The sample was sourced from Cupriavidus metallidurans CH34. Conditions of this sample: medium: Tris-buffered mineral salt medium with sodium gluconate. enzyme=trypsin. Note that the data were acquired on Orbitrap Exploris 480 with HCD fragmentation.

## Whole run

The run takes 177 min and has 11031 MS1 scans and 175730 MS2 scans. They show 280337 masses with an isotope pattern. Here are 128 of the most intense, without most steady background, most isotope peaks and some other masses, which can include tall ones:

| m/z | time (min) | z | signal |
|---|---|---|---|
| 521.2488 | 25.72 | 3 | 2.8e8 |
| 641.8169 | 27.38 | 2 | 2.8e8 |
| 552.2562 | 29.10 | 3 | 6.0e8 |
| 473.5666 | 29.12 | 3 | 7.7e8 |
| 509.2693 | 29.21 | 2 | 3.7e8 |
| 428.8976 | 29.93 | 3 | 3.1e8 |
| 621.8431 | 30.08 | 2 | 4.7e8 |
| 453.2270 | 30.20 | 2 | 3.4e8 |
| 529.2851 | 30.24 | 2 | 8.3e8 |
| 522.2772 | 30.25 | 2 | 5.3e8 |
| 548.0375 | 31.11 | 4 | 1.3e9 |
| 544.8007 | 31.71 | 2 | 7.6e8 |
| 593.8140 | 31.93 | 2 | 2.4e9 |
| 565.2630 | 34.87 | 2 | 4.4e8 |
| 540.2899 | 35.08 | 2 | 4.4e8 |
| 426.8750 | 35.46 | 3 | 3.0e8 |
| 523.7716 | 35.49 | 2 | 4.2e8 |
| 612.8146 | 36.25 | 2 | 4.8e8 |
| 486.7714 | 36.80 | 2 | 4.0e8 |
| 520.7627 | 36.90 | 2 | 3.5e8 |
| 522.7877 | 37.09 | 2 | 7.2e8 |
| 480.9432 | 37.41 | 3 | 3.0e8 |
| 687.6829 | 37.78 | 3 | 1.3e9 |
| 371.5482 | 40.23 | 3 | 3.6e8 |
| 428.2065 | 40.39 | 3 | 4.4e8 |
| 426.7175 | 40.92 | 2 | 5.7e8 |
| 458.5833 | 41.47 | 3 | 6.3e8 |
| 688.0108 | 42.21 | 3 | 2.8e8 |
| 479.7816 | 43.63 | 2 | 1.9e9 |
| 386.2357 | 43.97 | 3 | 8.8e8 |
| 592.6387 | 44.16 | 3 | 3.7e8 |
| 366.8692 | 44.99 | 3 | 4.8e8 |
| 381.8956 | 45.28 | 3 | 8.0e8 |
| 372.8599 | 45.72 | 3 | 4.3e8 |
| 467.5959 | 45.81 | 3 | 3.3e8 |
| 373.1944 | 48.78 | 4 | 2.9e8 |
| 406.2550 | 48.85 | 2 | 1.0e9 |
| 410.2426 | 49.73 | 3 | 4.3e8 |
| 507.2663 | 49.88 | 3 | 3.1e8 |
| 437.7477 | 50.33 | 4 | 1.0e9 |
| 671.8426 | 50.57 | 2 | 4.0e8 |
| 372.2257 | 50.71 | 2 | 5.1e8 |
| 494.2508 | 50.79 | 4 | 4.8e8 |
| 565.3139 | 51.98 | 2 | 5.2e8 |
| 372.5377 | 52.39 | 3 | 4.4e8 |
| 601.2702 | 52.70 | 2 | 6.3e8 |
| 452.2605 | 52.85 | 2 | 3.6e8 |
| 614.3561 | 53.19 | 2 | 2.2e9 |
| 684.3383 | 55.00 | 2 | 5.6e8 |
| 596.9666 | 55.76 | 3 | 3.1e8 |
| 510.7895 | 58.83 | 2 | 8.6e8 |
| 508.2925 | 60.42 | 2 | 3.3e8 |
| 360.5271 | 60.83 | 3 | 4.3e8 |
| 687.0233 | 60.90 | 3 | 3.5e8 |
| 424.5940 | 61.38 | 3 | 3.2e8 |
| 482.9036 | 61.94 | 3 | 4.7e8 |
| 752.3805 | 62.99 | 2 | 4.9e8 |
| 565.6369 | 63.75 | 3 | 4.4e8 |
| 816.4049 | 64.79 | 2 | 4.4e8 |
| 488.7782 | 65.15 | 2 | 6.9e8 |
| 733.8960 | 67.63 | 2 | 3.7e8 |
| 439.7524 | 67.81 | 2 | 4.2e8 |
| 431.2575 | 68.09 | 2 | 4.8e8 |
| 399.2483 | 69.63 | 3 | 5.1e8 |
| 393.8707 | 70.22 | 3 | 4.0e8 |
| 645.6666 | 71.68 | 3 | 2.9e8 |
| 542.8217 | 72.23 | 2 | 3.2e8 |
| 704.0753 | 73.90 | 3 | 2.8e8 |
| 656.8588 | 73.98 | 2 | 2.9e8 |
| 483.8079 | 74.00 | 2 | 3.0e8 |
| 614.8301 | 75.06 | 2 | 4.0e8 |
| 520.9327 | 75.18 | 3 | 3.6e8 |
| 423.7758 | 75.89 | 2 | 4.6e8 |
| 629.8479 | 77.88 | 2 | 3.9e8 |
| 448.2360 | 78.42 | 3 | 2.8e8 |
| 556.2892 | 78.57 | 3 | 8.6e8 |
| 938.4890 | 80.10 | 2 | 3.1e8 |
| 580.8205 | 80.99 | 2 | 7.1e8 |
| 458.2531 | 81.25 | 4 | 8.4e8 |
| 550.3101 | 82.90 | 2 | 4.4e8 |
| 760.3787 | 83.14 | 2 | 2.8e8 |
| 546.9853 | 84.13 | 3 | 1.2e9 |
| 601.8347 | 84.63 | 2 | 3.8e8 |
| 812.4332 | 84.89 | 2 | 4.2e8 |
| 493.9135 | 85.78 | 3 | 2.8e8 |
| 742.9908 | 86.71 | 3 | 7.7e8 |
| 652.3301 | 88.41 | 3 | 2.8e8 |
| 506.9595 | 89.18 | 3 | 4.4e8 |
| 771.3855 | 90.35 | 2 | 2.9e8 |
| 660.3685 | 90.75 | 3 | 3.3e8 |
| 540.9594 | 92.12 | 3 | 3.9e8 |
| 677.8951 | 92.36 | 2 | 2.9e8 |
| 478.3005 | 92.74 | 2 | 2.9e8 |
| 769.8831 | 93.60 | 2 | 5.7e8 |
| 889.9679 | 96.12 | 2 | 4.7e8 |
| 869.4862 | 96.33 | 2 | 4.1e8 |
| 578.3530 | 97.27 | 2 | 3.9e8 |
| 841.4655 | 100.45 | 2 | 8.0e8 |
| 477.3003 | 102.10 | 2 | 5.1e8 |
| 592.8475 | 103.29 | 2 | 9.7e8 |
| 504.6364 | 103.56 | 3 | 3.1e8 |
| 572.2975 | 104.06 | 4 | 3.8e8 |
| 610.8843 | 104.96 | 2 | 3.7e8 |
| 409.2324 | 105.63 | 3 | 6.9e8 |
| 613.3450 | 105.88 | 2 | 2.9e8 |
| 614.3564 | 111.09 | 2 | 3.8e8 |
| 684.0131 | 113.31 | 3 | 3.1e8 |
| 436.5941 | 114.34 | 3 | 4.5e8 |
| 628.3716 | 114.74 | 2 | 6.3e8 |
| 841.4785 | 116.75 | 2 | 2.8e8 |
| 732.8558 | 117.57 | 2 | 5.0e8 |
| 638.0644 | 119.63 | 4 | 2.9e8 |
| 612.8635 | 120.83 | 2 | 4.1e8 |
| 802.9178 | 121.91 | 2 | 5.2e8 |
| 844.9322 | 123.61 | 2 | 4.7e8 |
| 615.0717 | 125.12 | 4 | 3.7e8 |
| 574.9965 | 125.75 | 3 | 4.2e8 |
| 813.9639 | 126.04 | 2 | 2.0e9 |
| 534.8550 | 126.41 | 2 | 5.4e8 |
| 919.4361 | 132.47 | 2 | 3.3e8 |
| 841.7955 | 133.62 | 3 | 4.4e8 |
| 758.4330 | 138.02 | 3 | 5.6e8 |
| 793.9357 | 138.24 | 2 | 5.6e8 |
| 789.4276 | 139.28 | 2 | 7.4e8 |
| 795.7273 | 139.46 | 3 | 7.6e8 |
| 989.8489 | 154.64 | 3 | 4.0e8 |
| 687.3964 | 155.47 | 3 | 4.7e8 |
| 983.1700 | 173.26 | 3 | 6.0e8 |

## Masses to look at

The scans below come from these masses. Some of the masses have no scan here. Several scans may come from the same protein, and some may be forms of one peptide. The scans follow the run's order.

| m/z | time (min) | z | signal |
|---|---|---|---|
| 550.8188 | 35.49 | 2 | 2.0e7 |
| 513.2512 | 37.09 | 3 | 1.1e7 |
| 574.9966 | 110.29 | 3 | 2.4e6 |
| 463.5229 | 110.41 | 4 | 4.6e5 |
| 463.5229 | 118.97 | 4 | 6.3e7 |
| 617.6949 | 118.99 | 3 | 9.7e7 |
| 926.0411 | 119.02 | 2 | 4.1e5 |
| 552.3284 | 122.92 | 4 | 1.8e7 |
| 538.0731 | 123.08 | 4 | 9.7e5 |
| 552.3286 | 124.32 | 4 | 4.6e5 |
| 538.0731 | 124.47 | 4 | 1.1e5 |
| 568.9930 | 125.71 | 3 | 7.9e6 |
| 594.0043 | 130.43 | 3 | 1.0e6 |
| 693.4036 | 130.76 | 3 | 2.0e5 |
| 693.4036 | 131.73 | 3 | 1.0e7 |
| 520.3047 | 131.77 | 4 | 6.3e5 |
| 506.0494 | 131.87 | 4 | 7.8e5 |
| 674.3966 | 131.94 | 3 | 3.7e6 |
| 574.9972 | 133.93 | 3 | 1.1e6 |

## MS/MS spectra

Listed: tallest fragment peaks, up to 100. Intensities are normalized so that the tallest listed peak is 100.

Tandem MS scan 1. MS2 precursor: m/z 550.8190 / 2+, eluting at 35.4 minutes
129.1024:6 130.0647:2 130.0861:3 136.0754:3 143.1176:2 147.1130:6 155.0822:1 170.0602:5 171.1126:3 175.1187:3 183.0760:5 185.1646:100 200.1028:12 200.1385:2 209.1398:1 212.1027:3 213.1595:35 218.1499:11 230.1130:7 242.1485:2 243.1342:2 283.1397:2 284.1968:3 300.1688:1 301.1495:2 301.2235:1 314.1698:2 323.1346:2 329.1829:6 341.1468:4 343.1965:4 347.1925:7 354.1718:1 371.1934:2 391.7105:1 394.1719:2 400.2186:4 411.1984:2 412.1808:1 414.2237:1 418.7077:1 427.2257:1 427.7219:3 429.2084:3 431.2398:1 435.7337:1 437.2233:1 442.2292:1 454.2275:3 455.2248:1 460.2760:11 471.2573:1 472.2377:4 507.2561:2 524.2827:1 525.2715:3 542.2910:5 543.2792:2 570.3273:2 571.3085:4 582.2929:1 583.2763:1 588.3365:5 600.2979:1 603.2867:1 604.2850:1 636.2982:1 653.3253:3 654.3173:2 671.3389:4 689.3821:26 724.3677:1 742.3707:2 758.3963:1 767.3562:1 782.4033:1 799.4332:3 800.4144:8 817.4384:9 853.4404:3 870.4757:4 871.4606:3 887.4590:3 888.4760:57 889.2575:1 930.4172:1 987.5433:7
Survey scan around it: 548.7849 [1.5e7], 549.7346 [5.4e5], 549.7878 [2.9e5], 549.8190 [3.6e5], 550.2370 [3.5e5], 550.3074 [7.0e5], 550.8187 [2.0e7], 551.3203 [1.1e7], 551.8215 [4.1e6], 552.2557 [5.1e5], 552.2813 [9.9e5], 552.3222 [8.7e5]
Rank 1: LVAQTQLEAK
Probability correct: 99%
Peak labels: y1+ 147.1130, y2+ 218.1499, y3+ 347.1925, y4+ 460.2760, y5+ 588.3365, y6+ 689.3821, y7+ 817.4384, y8+ 888.4760, y9+ 987.5433, b2+ 213.1595, b3+ 284.1968, y1-H2O+ 129.1024, y1-NH3+ 130.0861, y2-H2O+ 200.1385, y3-H2O+ 329.1829, y5-H2O+ 570.3273, y5-NH3+ 571.3085, y7-H2O+ 799.4332, y7-NH3+ 800.4144, y7-H2O++ 400.2186, y8-H2O++ 435.7337, a2+ 185.1646, int VA-CO 143.1176, int VA 171.1126, int AQ 200.1028, int QT-H2O 212.1027, int QT 230.1130, int QL 242.1485, int LE 243.1342, int AQT-H2O 283.1397, int AQT 301.1495, int LEA 314.1698, int TQL 343.1965, int QLE 371.1934, int AQTQ 429.2084, int QLEA 442.2292, int QTQL 471.2573, int TQLE 472.2377

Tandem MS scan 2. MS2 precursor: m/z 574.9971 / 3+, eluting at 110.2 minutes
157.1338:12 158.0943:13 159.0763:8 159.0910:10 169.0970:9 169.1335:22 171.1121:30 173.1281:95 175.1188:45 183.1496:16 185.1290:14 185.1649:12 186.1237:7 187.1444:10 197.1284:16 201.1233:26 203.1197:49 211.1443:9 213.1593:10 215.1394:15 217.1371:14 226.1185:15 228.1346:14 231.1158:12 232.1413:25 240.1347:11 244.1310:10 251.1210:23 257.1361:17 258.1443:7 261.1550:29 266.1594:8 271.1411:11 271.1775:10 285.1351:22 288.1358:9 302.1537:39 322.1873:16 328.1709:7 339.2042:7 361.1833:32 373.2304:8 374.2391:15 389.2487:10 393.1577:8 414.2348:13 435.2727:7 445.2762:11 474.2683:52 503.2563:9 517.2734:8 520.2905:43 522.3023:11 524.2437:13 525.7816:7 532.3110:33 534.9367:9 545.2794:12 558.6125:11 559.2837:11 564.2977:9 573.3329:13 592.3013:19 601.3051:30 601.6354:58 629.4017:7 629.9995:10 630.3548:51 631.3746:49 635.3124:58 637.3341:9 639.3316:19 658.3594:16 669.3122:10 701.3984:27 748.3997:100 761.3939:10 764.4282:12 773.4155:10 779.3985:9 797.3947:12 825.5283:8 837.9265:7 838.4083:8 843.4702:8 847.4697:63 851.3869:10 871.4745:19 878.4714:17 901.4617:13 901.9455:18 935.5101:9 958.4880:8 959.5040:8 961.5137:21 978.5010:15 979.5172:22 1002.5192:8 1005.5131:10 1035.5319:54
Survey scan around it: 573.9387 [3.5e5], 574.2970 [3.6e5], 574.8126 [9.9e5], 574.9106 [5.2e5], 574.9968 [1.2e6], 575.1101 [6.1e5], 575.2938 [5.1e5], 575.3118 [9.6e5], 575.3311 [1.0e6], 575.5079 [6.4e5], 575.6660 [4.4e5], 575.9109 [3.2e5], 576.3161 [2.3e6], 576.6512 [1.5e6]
Rank 1: TVLAHLENTIVSALNK
Probability correct: 99%
Peak labels: y2+ 261.1550, y3+ 374.2391, y4+ 445.2762, y5+ 532.3110, y6+ 631.3746, b2+ 201.1233, b5+ 522.3023, b7+ 764.4282, b8+ 878.4714, b9+ 979.5172, y2-NH3+ 244.1310, y5-NH3++ 258.1443, b9-H2O+ 961.5137, a2+ 173.1281
Likely co-fragmented peptide: LGMVLDMTLR, charge 2, m/z 574.81; its peaks: b2+ 171.1121, y1+ 175.1188, b3+ 302.1537, y3+ 389.2487, y4+ 520.2905, y5+ 635.3124, y6+ 748.3997, y7+ 847.4697, y9+ 1035.5319

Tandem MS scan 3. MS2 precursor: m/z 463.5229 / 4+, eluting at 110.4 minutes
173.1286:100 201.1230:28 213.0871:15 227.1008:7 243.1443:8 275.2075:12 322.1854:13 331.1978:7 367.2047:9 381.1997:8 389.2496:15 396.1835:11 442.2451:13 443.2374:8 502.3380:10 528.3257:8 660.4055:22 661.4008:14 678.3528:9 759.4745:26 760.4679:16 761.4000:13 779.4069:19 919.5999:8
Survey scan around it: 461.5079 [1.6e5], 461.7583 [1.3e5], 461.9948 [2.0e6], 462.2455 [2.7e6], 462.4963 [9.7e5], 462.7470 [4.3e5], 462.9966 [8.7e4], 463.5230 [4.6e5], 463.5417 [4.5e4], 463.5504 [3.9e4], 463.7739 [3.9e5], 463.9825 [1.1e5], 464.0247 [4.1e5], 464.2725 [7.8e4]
Relative to scan 2, the neutral mass is about 128.09 Da heavier. Recurring here: that scan's b2+. Shifted by that mass: that scan's y2+ to 389.2496 (y3+ here), y3+ to 502.3380 (y4+ here), y5+ to 660.4055 (y6+ here), y6+ to 759.4745 (y7+ here).
Rank 1: TVLAHLENTIVSALNKK
Probability correct: 90%
Peak labels: y2+ 275.2075, y3+ 389.2496, y4+ 502.3380, y6+ 660.4055, y7+ 759.4745, b2+ 201.1230, a2+ 173.1286, int NK 243.1443, int LAH 322.1854

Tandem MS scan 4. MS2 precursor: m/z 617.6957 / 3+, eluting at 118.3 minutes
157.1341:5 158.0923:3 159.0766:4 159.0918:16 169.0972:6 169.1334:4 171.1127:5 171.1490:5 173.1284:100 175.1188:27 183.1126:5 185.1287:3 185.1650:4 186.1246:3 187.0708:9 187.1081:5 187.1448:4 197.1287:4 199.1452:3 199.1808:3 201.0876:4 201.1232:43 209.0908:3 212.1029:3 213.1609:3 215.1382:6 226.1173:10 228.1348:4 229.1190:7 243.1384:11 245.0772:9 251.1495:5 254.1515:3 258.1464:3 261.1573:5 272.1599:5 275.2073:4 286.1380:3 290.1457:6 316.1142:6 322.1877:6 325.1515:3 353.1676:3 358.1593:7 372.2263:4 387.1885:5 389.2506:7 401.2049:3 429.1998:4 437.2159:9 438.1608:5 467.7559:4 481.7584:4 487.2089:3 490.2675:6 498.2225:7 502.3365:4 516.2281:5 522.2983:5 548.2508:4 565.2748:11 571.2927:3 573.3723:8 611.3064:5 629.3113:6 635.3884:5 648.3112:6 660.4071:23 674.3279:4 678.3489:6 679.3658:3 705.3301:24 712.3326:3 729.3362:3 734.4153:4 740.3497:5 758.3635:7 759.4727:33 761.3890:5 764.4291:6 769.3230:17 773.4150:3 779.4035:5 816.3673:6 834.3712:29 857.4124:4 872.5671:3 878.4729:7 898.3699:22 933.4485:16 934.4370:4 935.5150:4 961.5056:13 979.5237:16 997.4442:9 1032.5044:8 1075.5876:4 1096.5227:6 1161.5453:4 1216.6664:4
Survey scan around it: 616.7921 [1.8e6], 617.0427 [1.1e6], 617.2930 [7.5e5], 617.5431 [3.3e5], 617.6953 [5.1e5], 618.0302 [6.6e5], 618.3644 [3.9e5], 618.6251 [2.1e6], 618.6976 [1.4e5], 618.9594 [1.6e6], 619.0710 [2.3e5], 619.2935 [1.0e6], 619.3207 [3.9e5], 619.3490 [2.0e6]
The same neutral mass as scan 3, at another charge, but 8 min later. The peaks in common include that scan's b2+, y2+, y3+, y4+, y6+ and y7+.
Rank 1: TVLAHLENTIVSALNKK
Probability correct: 99%
Peak labels: y2+ 275.2073, y3+ 389.2506, y4+ 502.3365, y5+ 573.3723, y6+ 660.4071, y7+ 759.4727, y8+ 872.5671, b2+ 201.1232, b5+ 522.2983, b6+ 635.3884, b7+ 764.4291, b8+ 878.4729, b9+ 979.5237, b9++ 490.2675, y3-NH3+ 372.2263, y6-NH3++ 322.1877, b2-H2O+ 183.1126, b9-H2O+ 961.5056, b9-NH3++ 481.7584, b10-NH3+ 1075.5876, a2+ 173.1284, int SAL-H2O 254.1515, int VSA 258.1464, int SAL 272.1599

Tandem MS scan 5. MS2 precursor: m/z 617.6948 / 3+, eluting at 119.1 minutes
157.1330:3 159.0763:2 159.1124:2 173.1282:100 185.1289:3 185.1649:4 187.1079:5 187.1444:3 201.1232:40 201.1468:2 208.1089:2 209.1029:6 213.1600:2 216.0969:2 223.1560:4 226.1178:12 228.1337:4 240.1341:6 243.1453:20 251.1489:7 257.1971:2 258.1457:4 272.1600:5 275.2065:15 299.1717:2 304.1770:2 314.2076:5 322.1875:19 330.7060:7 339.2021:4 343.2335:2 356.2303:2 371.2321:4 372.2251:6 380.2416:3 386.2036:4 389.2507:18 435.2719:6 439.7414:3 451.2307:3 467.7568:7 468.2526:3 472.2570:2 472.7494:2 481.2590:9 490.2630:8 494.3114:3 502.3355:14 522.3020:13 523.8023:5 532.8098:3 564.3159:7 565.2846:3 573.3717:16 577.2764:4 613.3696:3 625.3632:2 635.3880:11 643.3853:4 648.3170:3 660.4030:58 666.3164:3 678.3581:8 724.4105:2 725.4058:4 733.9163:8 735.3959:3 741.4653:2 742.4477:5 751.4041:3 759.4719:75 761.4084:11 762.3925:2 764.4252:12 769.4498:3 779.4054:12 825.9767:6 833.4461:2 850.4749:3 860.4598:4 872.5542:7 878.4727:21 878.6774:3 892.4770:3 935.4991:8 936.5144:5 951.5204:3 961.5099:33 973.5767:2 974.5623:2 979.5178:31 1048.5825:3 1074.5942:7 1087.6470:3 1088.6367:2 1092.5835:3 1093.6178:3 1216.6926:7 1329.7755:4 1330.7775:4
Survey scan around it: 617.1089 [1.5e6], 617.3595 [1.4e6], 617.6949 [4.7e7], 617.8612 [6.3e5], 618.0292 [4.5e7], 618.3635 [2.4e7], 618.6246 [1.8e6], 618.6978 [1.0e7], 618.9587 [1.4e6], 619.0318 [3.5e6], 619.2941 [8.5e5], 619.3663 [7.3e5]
Same neutral mass as scan 3, in a different charge state, but 9 min later. The peaks in common include that scan's b2+, y2+, y3+, y4+, y6+ and y7+.
Rank 1: TVLAHLENTIVSALNKK
Probability correct: 99%
Peak labels: y2+ 275.2065, y3+ 389.2507, y4+ 502.3355, y5+ 573.3717, y6+ 660.4030, y6++ 330.7060, y7+ 759.4719, y7++ 380.2416, y8+ 872.5542, y10+ 1087.6470, y11+ 1216.6926, y12+ 1329.7755, y13++ 733.9163, y15++ 825.9767, b2+ 201.1232, b3+ 314.2076, b5+ 522.3020, b6+ 635.3880, b7+ 764.4252, b8+ 878.4727, b8++ 439.7414, b9+ 979.5178, b9++ 490.2630, y2-H2O+ 257.1971, y3-NH3+ 372.2251, y6-NH3+ 643.3853, y6-NH3++ 322.1875, y7-H2O+ 741.4653, y7-NH3+ 742.4477, y7-H2O++ 371.2321, y13-NH3++ 725.4058, b8-H2O+ 860.4598, b9-H2O+ 961.5099, b9-H2O++ 481.2590, b10-H2O+ 1074.5942, a2+ 173.1282, a5+ 494.3114, a8+ 850.4749, a9+ 951.5204, int LA-CO 157.1330, int SA 159.0763, int VS-CO 159.1124, int LA 185.1289, int VL-CO 185.1649, int VS 187.1079, int AH 209.1029, int VL 213.1600, int NT 216.0969, int HL-CO 223.1560, int LN 228.1337, int VSA-H2O 240.1341, int NK 243.1453, int HL 251.1489, int VSA 258.1457, int SAL 272.1600, int ALN 299.1717, int LNK 356.2303, int SALN 386.2036, int LAHL 435.2719, int AHLE 451.2307, y12+ isotope 1330.7775

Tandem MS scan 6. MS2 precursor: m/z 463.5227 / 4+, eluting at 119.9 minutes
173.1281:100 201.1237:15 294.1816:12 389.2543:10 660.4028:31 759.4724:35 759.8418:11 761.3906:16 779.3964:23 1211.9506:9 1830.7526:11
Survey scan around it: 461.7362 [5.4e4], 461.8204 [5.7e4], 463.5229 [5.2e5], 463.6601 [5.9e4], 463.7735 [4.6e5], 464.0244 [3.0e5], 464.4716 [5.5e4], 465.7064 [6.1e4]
The same precursor as scan 3, but 9 min later. The peaks in common include that scan's b2+, y3+, y6+ and y7+.
Rank 1: TVLAHLENTIVSALNKK
Probability correct: 90%
Peak labels: y3+ 389.2543, y6+ 660.4028, y7+ 759.4724, b2+ 201.1237, a2+ 173.1281

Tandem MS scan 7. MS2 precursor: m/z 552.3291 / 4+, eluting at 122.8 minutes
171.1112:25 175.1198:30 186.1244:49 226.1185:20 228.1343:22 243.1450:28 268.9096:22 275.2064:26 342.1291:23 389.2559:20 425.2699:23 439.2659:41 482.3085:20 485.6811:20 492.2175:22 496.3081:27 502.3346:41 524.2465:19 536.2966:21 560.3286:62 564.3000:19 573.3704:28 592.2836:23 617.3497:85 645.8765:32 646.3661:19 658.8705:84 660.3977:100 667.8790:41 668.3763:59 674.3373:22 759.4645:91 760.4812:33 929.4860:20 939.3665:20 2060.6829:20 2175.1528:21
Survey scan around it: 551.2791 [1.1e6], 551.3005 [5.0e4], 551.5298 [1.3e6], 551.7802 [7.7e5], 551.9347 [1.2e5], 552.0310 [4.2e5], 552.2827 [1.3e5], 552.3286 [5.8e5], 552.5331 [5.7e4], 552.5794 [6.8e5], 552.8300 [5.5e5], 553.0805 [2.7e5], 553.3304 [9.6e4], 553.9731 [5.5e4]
Rank 1: AVK[Carbamidomethyl]TVLAHLENTIVSALNKK
Probability correct: 45%
Next best: AVKTVLAH[Carbamidomethyl]LENTIVSALNKK 15%; [Carbamidomethyl]-AVKTVLAHLENTIVSALNKK 10%
The site of the modification is ambiguous.
Peak labels (top candidate): y2+ 275.2064, y3+ 389.2559, y4+ 502.3346, y5+ 573.3704, y6+ 660.3977, y7+ 759.4645, b2+ 171.1112, b8++ 439.2659, b10++ 560.3286, b11++ 617.3497, b12++ 667.8790, b12-H2O++ 658.8705, int LN 228.1343, int NK 243.1450, b12++ isotope 668.3763

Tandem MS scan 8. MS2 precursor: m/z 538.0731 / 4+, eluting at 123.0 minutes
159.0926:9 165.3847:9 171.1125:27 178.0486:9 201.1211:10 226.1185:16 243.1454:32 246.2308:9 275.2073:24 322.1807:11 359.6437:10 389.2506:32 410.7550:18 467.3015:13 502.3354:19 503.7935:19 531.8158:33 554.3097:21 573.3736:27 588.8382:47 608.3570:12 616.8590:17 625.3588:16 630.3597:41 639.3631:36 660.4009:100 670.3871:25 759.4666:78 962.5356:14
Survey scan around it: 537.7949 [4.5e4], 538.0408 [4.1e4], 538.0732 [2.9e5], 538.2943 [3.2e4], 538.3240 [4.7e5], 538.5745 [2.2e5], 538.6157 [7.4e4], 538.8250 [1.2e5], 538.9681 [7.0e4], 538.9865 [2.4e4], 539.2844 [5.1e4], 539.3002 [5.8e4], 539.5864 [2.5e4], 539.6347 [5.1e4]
Relative to scan 4, this peptide measures about 298.20 Da heavier. Recurring here: scan 4's y2+, y3+, y4+, y5+, y6+ and y7+. Shifted by that mass, divided by the ion's charge: scan 4's b9++ to 639.3631 (b12++ here).
Rank 1: AVKTVLAHLENTIVSALNKK
Probability correct: 99%
Peak labels: y2+ 275.2073, y3+ 389.2506, y4+ 502.3354, y5+ 573.3736, y6+ 660.4009, y7+ 759.4666, b2+ 171.1125, b8++ 410.7550, b9++ 467.3015, b10++ 531.8158, b11++ 588.8382, b12++ 639.3631, b12-H2O++ 630.3597, int TV 201.1211, int NK 243.1454

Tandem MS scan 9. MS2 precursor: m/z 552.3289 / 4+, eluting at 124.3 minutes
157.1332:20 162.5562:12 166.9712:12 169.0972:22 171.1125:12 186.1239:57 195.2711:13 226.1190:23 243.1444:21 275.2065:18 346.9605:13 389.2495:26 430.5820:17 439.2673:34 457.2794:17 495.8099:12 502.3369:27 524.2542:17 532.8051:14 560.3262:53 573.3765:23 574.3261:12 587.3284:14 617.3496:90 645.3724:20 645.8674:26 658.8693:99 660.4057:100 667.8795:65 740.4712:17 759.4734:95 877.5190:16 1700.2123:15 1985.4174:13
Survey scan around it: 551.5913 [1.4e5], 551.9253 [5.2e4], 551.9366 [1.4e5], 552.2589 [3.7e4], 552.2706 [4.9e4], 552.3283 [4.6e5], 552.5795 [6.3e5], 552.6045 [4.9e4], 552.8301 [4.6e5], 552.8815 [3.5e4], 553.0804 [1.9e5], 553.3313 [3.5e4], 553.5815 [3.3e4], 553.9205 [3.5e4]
Against scan 8, the neutral mass is about 57.02 Da heavier. The peaks in common include scan 8's b2+, y2+, y3+, y4+, y5+, y6+ and y7+. Moved by the same mass, divided by the ion's charge: scan 8's b8++ to 439.2673, b9++ to 495.8099, b10++ to 560.3262, b11++ to 617.3496, b12++ to 667.8795.
Rank 1: AVK[Carbamidomethyl]TVLAHLENTIVSALNKK
Probability correct: 65%
Next best: [Carbamidomethyl]-AVKTVLAHLENTIVSALNKK 5%
The site of the modification is ambiguous.
Peak labels (top candidate): y2+ 275.2065, y3+ 389.2495, y4+ 502.3369, y5+ 573.3765, y6+ 660.4057, y7+ 759.4734, b2+ 171.1125, b4+ 457.2794, b7+ 740.4712, b8+ 877.5190, b8++ 439.2673, b9++ 495.8099, b10++ 560.3262, b11++ 617.3496, b12++ 667.8795, b12-H2O++ 658.8693, int NK 243.1444

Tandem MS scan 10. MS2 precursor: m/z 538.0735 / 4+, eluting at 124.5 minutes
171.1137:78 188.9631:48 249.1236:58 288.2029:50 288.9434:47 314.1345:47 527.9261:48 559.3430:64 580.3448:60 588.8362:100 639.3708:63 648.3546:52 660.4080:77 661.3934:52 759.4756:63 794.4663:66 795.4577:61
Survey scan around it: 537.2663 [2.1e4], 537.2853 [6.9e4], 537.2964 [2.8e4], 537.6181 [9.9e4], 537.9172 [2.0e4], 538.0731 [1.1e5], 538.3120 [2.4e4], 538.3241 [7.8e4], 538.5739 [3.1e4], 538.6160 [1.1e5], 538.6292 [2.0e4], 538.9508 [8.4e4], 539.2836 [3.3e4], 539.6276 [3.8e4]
Same precursor as scan 8. The peaks in common include that scan's b2+, b12++, y6+ and y7+.
Rank 1: AVKTVLAHLENTIVSALNKK
Probability correct: 90%
Peak labels: y6+ 660.4080, y7+ 759.4756, b2+ 171.1137, b12++ 639.3708

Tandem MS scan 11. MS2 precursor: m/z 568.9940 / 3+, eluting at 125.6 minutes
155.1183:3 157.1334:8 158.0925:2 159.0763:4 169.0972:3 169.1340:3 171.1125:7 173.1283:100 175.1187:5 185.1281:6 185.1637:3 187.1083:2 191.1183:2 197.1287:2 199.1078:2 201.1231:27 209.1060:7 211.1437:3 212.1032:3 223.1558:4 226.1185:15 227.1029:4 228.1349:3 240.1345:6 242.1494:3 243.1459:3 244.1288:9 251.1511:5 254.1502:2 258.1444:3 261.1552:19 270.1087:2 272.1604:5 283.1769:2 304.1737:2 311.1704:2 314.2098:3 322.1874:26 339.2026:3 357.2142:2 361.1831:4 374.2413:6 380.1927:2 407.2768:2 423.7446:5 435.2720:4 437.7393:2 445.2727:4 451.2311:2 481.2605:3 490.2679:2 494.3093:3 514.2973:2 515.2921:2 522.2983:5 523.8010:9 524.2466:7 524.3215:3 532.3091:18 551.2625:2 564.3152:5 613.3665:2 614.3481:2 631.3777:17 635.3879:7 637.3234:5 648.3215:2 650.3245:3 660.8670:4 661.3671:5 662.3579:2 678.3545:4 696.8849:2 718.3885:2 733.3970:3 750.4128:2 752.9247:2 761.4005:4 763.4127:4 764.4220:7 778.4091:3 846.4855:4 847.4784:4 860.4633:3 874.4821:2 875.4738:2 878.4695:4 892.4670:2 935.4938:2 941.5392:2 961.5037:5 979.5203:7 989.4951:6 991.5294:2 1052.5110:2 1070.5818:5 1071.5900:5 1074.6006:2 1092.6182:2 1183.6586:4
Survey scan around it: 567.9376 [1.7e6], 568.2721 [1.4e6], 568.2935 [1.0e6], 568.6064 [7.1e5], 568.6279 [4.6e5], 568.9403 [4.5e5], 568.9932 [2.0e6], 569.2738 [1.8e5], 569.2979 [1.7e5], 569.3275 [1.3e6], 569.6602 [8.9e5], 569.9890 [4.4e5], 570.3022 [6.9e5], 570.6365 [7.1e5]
Rank 1: no peptide assigned

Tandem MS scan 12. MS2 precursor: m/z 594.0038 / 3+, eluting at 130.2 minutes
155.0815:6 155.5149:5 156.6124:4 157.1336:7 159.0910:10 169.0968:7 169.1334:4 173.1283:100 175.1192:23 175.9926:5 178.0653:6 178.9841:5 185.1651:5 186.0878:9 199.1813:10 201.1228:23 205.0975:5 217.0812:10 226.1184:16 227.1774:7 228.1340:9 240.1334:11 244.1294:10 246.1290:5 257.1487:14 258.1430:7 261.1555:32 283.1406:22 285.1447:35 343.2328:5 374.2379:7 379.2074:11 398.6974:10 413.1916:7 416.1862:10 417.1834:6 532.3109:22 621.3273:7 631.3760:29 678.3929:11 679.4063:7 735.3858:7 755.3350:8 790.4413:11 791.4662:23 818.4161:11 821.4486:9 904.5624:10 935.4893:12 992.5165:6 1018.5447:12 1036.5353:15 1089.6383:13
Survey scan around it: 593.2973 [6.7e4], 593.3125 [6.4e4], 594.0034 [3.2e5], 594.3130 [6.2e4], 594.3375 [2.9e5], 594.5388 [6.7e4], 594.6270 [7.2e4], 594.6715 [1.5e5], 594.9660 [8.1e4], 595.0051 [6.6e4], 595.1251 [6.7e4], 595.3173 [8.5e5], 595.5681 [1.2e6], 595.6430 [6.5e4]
Relative to scan 2, the neutral mass is about 57.02 Da heavier. Shared peaks include scan 2's b2+, y2+, y3+, y5+ and y6+. Moved by the same mass: scan 2's b7+ to 821.4486, b8+ to 935.4893, b9+ to 1036.5353.
Rank 1: TVLAH[Carbamidomethyl]LENTIVSALNK
Probability correct: 55%
Next best: TVLAHLE[Carbamidomethyl]NTIVSALNK 10%; [Carbamidomethyl]-TVLAHLENTIVSALNK 5%
The site of the modification is ambiguous.
Peak labels (top candidate): y2+ 261.1555, y3+ 374.2379, y5+ 532.3109, y6+ 631.3760, y14++ 790.4413, b2+ 201.1228, b7+ 821.4486, b8+ 935.4893, b9+ 1036.5353, y2-NH3+ 244.1294, y5-NH3++ 258.1430, a2+ 173.1283, int LN 228.1340, int LAH[Carbamidomethyl] 379.2074

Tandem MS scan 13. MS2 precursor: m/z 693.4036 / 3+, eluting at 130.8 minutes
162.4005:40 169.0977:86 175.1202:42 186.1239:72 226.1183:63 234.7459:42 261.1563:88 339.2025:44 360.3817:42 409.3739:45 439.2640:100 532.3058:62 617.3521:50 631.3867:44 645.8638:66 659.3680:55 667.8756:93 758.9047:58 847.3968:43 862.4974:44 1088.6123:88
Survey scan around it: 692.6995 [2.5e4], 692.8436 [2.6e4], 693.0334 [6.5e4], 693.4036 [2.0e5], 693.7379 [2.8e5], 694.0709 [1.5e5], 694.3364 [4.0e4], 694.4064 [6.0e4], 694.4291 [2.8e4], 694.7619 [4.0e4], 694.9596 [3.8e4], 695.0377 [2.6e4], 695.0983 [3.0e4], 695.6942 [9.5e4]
Rank 1: AVK[Carbamidomethyl]TVLAHLENTIVSALNK
Probability correct: 30%
Next best: AVKTVLAH[Carbamidomethyl]LENTIVSALNK 5%
The site of the modification is ambiguous.
Peak labels (top candidate): y2+ 261.1563, y5+ 532.3058, y6+ 631.3867, y10+ 1088.6123, b8++ 439.2640, b11++ 617.3521, b12++ 667.8756, b3-NH3+ 339.2025, b12-NH3++ 659.3680

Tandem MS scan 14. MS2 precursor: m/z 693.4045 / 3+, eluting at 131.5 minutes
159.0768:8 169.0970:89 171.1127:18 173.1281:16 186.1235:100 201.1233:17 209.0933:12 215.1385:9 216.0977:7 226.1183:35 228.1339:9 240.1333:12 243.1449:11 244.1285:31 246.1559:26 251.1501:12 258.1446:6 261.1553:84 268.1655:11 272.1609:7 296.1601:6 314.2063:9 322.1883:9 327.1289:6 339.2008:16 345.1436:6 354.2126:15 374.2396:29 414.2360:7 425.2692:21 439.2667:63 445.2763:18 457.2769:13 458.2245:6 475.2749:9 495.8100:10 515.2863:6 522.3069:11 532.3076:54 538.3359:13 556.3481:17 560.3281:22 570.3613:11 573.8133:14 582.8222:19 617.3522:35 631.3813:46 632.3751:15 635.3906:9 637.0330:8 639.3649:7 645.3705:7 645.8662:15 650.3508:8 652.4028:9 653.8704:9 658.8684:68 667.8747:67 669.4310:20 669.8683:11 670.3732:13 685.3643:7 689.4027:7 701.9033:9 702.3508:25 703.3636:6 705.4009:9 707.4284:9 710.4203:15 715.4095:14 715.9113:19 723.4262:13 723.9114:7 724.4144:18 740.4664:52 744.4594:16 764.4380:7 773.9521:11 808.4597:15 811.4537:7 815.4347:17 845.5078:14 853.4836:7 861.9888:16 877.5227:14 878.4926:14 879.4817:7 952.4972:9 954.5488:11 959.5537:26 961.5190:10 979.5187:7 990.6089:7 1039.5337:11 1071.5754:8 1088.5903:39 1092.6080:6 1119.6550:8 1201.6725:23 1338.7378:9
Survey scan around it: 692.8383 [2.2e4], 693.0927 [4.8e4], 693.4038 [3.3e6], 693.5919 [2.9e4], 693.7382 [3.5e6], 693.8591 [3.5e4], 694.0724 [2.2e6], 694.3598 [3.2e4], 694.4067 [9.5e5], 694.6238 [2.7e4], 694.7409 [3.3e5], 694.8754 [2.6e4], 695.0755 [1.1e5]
Against scan 2, this peptide measures about 355.22 Da heavier. The peaks in common include scan 2's y2+, y3+, y4+, y5+ and y6+. Moved by the same mass: that scan's b2+ to 556.3481 (b5+ here), b5+ to 877.5227 (b8+ here), b7+ to 1119.6550 (b10+ here).
Rank 1: AVK[Carbamidomethyl]TVLAHLENTIVSALNK
Probability correct: 90%
Peak labels: y2+ 261.1553, y3+ 374.2396, y4+ 445.2763, y5+ 532.3076, y6+ 631.3813, y7+ 744.4594, y8+ 845.5078, y9+ 959.5537, y10+ 1088.5903, y11+ 1201.6725, y12+ 1338.7378, y12++ 669.8683, y13++ 705.4009, y16++ 861.9888, y17++ 954.5488, b2+ 171.1127, b4+ 457.2769, b5+ 556.3481, b6+ 669.4310, b7+ 740.4664, b8+ 877.5227, b8++ 439.2667, b9+ 990.6089, b9++ 495.8100, b10+ 1119.6550, b10++ 560.3281, b11++ 617.3522, b12++ 667.8747, b13++ 724.4144, b14++ 773.9521, y2-H2O+ 243.1449, y2-NH3+ 244.1285, y5-NH3+ 515.2863, y5-NH3++ 258.1446, y10-NH3+ 1071.5754, y16-NH3++ 853.4836, b3-NH3+ 339.2008, b5-H2O+ 538.3359, b6-NH3+ 652.4028, b12-H2O++ 658.8684, b13-H2O++ 715.4095, b13-NH3++ 715.9113, b15-H2O++ 808.4597, int SA 159.0768, int TV-CO 173.1281, int TV 201.1233, int TI 215.1385, int NT 216.0977, int LN 228.1339, int HL 251.1501, int SAL 272.1609, int TVL 314.2063, int LAH 322.1883, int LENT 458.2245, y12++ isotope 670.3732

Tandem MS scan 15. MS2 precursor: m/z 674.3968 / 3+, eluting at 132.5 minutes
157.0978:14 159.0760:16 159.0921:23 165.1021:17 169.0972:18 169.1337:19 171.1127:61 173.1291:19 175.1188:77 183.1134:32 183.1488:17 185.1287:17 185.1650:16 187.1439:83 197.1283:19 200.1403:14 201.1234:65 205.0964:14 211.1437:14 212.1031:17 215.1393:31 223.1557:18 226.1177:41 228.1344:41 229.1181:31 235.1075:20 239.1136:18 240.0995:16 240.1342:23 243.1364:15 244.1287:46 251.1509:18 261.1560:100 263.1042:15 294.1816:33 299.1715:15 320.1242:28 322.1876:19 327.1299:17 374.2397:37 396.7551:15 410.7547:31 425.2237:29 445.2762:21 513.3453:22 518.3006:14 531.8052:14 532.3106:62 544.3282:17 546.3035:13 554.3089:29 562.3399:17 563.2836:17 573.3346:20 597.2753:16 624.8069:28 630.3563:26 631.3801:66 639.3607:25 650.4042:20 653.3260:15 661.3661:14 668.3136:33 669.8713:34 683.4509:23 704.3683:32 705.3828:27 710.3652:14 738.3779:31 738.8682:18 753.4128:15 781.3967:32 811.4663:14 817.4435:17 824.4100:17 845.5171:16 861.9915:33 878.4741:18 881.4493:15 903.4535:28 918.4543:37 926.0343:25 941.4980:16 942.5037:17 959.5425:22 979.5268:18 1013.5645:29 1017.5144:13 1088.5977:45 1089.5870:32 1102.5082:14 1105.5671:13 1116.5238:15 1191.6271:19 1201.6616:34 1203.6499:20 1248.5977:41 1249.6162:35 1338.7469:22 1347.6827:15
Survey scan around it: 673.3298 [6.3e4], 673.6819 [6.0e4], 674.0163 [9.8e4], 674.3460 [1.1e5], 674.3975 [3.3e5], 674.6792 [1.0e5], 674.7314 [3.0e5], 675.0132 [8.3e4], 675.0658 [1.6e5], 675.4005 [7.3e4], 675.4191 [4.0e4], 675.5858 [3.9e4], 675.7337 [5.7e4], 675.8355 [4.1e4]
Relative to scan 14, the neutral mass is about 57.02 Da lighter. Shared peaks include scan 14's y6+, y8+, y9+, y10+, y11+, y12+, y12++ and y16++. Shifted by that mass, divided by the ion's charge: scan 14's b7+ to 683.4509, b8++ to 410.7547, b12++ to 639.3607, y17++ to 926.0343.
Rank 1: AVKTVLAHLENTIVSALNK
Probability correct: 99%
Peak labels: y2+ 261.1560, y3+ 374.2397, y4+ 445.2762, y5+ 532.3106, y6+ 631.3801, y8+ 845.5171, y9+ 959.5425, y10+ 1088.5977, y11+ 1201.6616, y12+ 1338.7469, y12++ 669.8713, y13++ 705.3828, y15++ 811.4663, y16++ 861.9915, y17++ 926.0343, b2+ 171.1127, b7+ 683.4509, b8++ 410.7547, b12++ 639.3607, y2-NH3+ 244.1287, y12-NH3++ 661.3661, y14-NH3++ 753.4128, b12-H2O++ 630.3563, int ALN 299.1715, int LAH 322.1876

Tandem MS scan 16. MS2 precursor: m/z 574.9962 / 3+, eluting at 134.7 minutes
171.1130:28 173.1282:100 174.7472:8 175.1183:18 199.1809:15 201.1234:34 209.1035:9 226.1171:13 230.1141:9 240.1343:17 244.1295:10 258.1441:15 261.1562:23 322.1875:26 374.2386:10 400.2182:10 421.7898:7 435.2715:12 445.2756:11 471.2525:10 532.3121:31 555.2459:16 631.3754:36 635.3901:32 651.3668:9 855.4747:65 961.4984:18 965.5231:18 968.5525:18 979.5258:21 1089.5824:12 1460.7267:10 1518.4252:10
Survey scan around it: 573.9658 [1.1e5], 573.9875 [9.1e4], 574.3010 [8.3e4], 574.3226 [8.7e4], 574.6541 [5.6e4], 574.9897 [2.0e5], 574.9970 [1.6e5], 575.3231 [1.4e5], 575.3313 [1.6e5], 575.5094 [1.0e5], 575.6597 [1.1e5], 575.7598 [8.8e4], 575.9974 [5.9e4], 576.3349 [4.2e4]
Same precursor as scan 2, but 24 min later. Recurring here: scan 2's b2+, b9+, y2+, y3+, y4+, y5+ and y6+.
Rank 1: TVLAHLENTIVSALNK
Probability correct: 99%
Peak labels: y2+ 261.1562, y3+ 374.2386, y4+ 445.2756, y5+ 532.3121, y6+ 631.3754, b2+ 201.1234, b6+ 635.3901, b9+ 979.5258, y2-NH3+ 244.1295, y5-NH3++ 258.1441, b9-H2O+ 961.4984, a2+ 173.1282, int AH 209.1035, int LAH 322.1875, int LAHL 435.2715

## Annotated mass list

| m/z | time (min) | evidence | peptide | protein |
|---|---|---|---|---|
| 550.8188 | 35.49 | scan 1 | LVAQTQLEAK | Histone-like DNA-binding protein (Q1LE22) |
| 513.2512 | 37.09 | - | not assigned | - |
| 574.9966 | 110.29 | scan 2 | TVLAHLENTIVSALNK | Histone-like DNA-binding protein (Q1LE22) |
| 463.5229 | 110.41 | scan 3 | TVLAHLENTIVSALNKK | Histone-like DNA-binding protein (Q1LE22) |
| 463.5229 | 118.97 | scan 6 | TVLAHLENTIVSALNKK | Histone-like DNA-binding protein (Q1LE22) |
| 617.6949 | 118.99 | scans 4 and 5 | TVLAHLENTIVSALNKK | Histone-like DNA-binding protein (Q1LE22) |
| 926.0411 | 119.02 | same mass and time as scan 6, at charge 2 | TVLAHLENTIVSALNKK | Histone-like DNA-binding protein (Q1LE22) |
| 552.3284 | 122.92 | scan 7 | AVK[Carbamidomethyl]TVLAHLENTIVSALNKK (only a guess) | Histone-like DNA-binding protein (Q1LE22), if the peptide is right |
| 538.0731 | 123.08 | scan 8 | AVKTVLAHLENTIVSALNKK | Histone-like DNA-binding protein (Q1LE22) |
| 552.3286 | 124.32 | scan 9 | AVK[Carbamidomethyl]TVLAHLENTIVSALNKK (uncertain) | Histone-like DNA-binding protein (Q1LE22), if the peptide is right |
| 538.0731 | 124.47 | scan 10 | AVKTVLAHLENTIVSALNKK | Histone-like DNA-binding protein (Q1LE22) |
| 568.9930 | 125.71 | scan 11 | not assigned | - |
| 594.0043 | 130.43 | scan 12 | TVLAH[Carbamidomethyl]LENTIVSALNK (uncertain) | Histone-like DNA-binding protein (Q1LE22), if the peptide is right |
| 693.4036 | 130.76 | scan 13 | AVK[Carbamidomethyl]TVLAHLENTIVSALNK (only a guess) | Histone-like DNA-binding protein (Q1LE22), if the peptide is right |
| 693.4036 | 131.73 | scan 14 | AVK[Carbamidomethyl]TVLAHLENTIVSALNK | Histone-like DNA-binding protein (Q1LE22) |
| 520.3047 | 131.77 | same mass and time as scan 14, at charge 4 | AVK[Carbamidomethyl]TVLAHLENTIVSALNK | Histone-like DNA-binding protein (Q1LE22) |
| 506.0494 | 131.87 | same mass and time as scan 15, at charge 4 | AVKTVLAHLENTIVSALNK | Histone-like DNA-binding protein (Q1LE22) |
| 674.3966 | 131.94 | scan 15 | AVKTVLAHLENTIVSALNK | Histone-like DNA-binding protein (Q1LE22) |
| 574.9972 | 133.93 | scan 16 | TVLAHLENTIVSALNK | Histone-like DNA-binding protein (Q1LE22) |

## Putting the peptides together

- Scans 1, 2, 3, 4, 5, 6, 8, 10, 14, 15 and 16: 5 peptides of Histone-like DNA-binding protein (Rmet_4742, Q1LE22). These scans cover residues 142-171 of its 230 residues. Scans 7, 9, 12 and 13 may belong here too.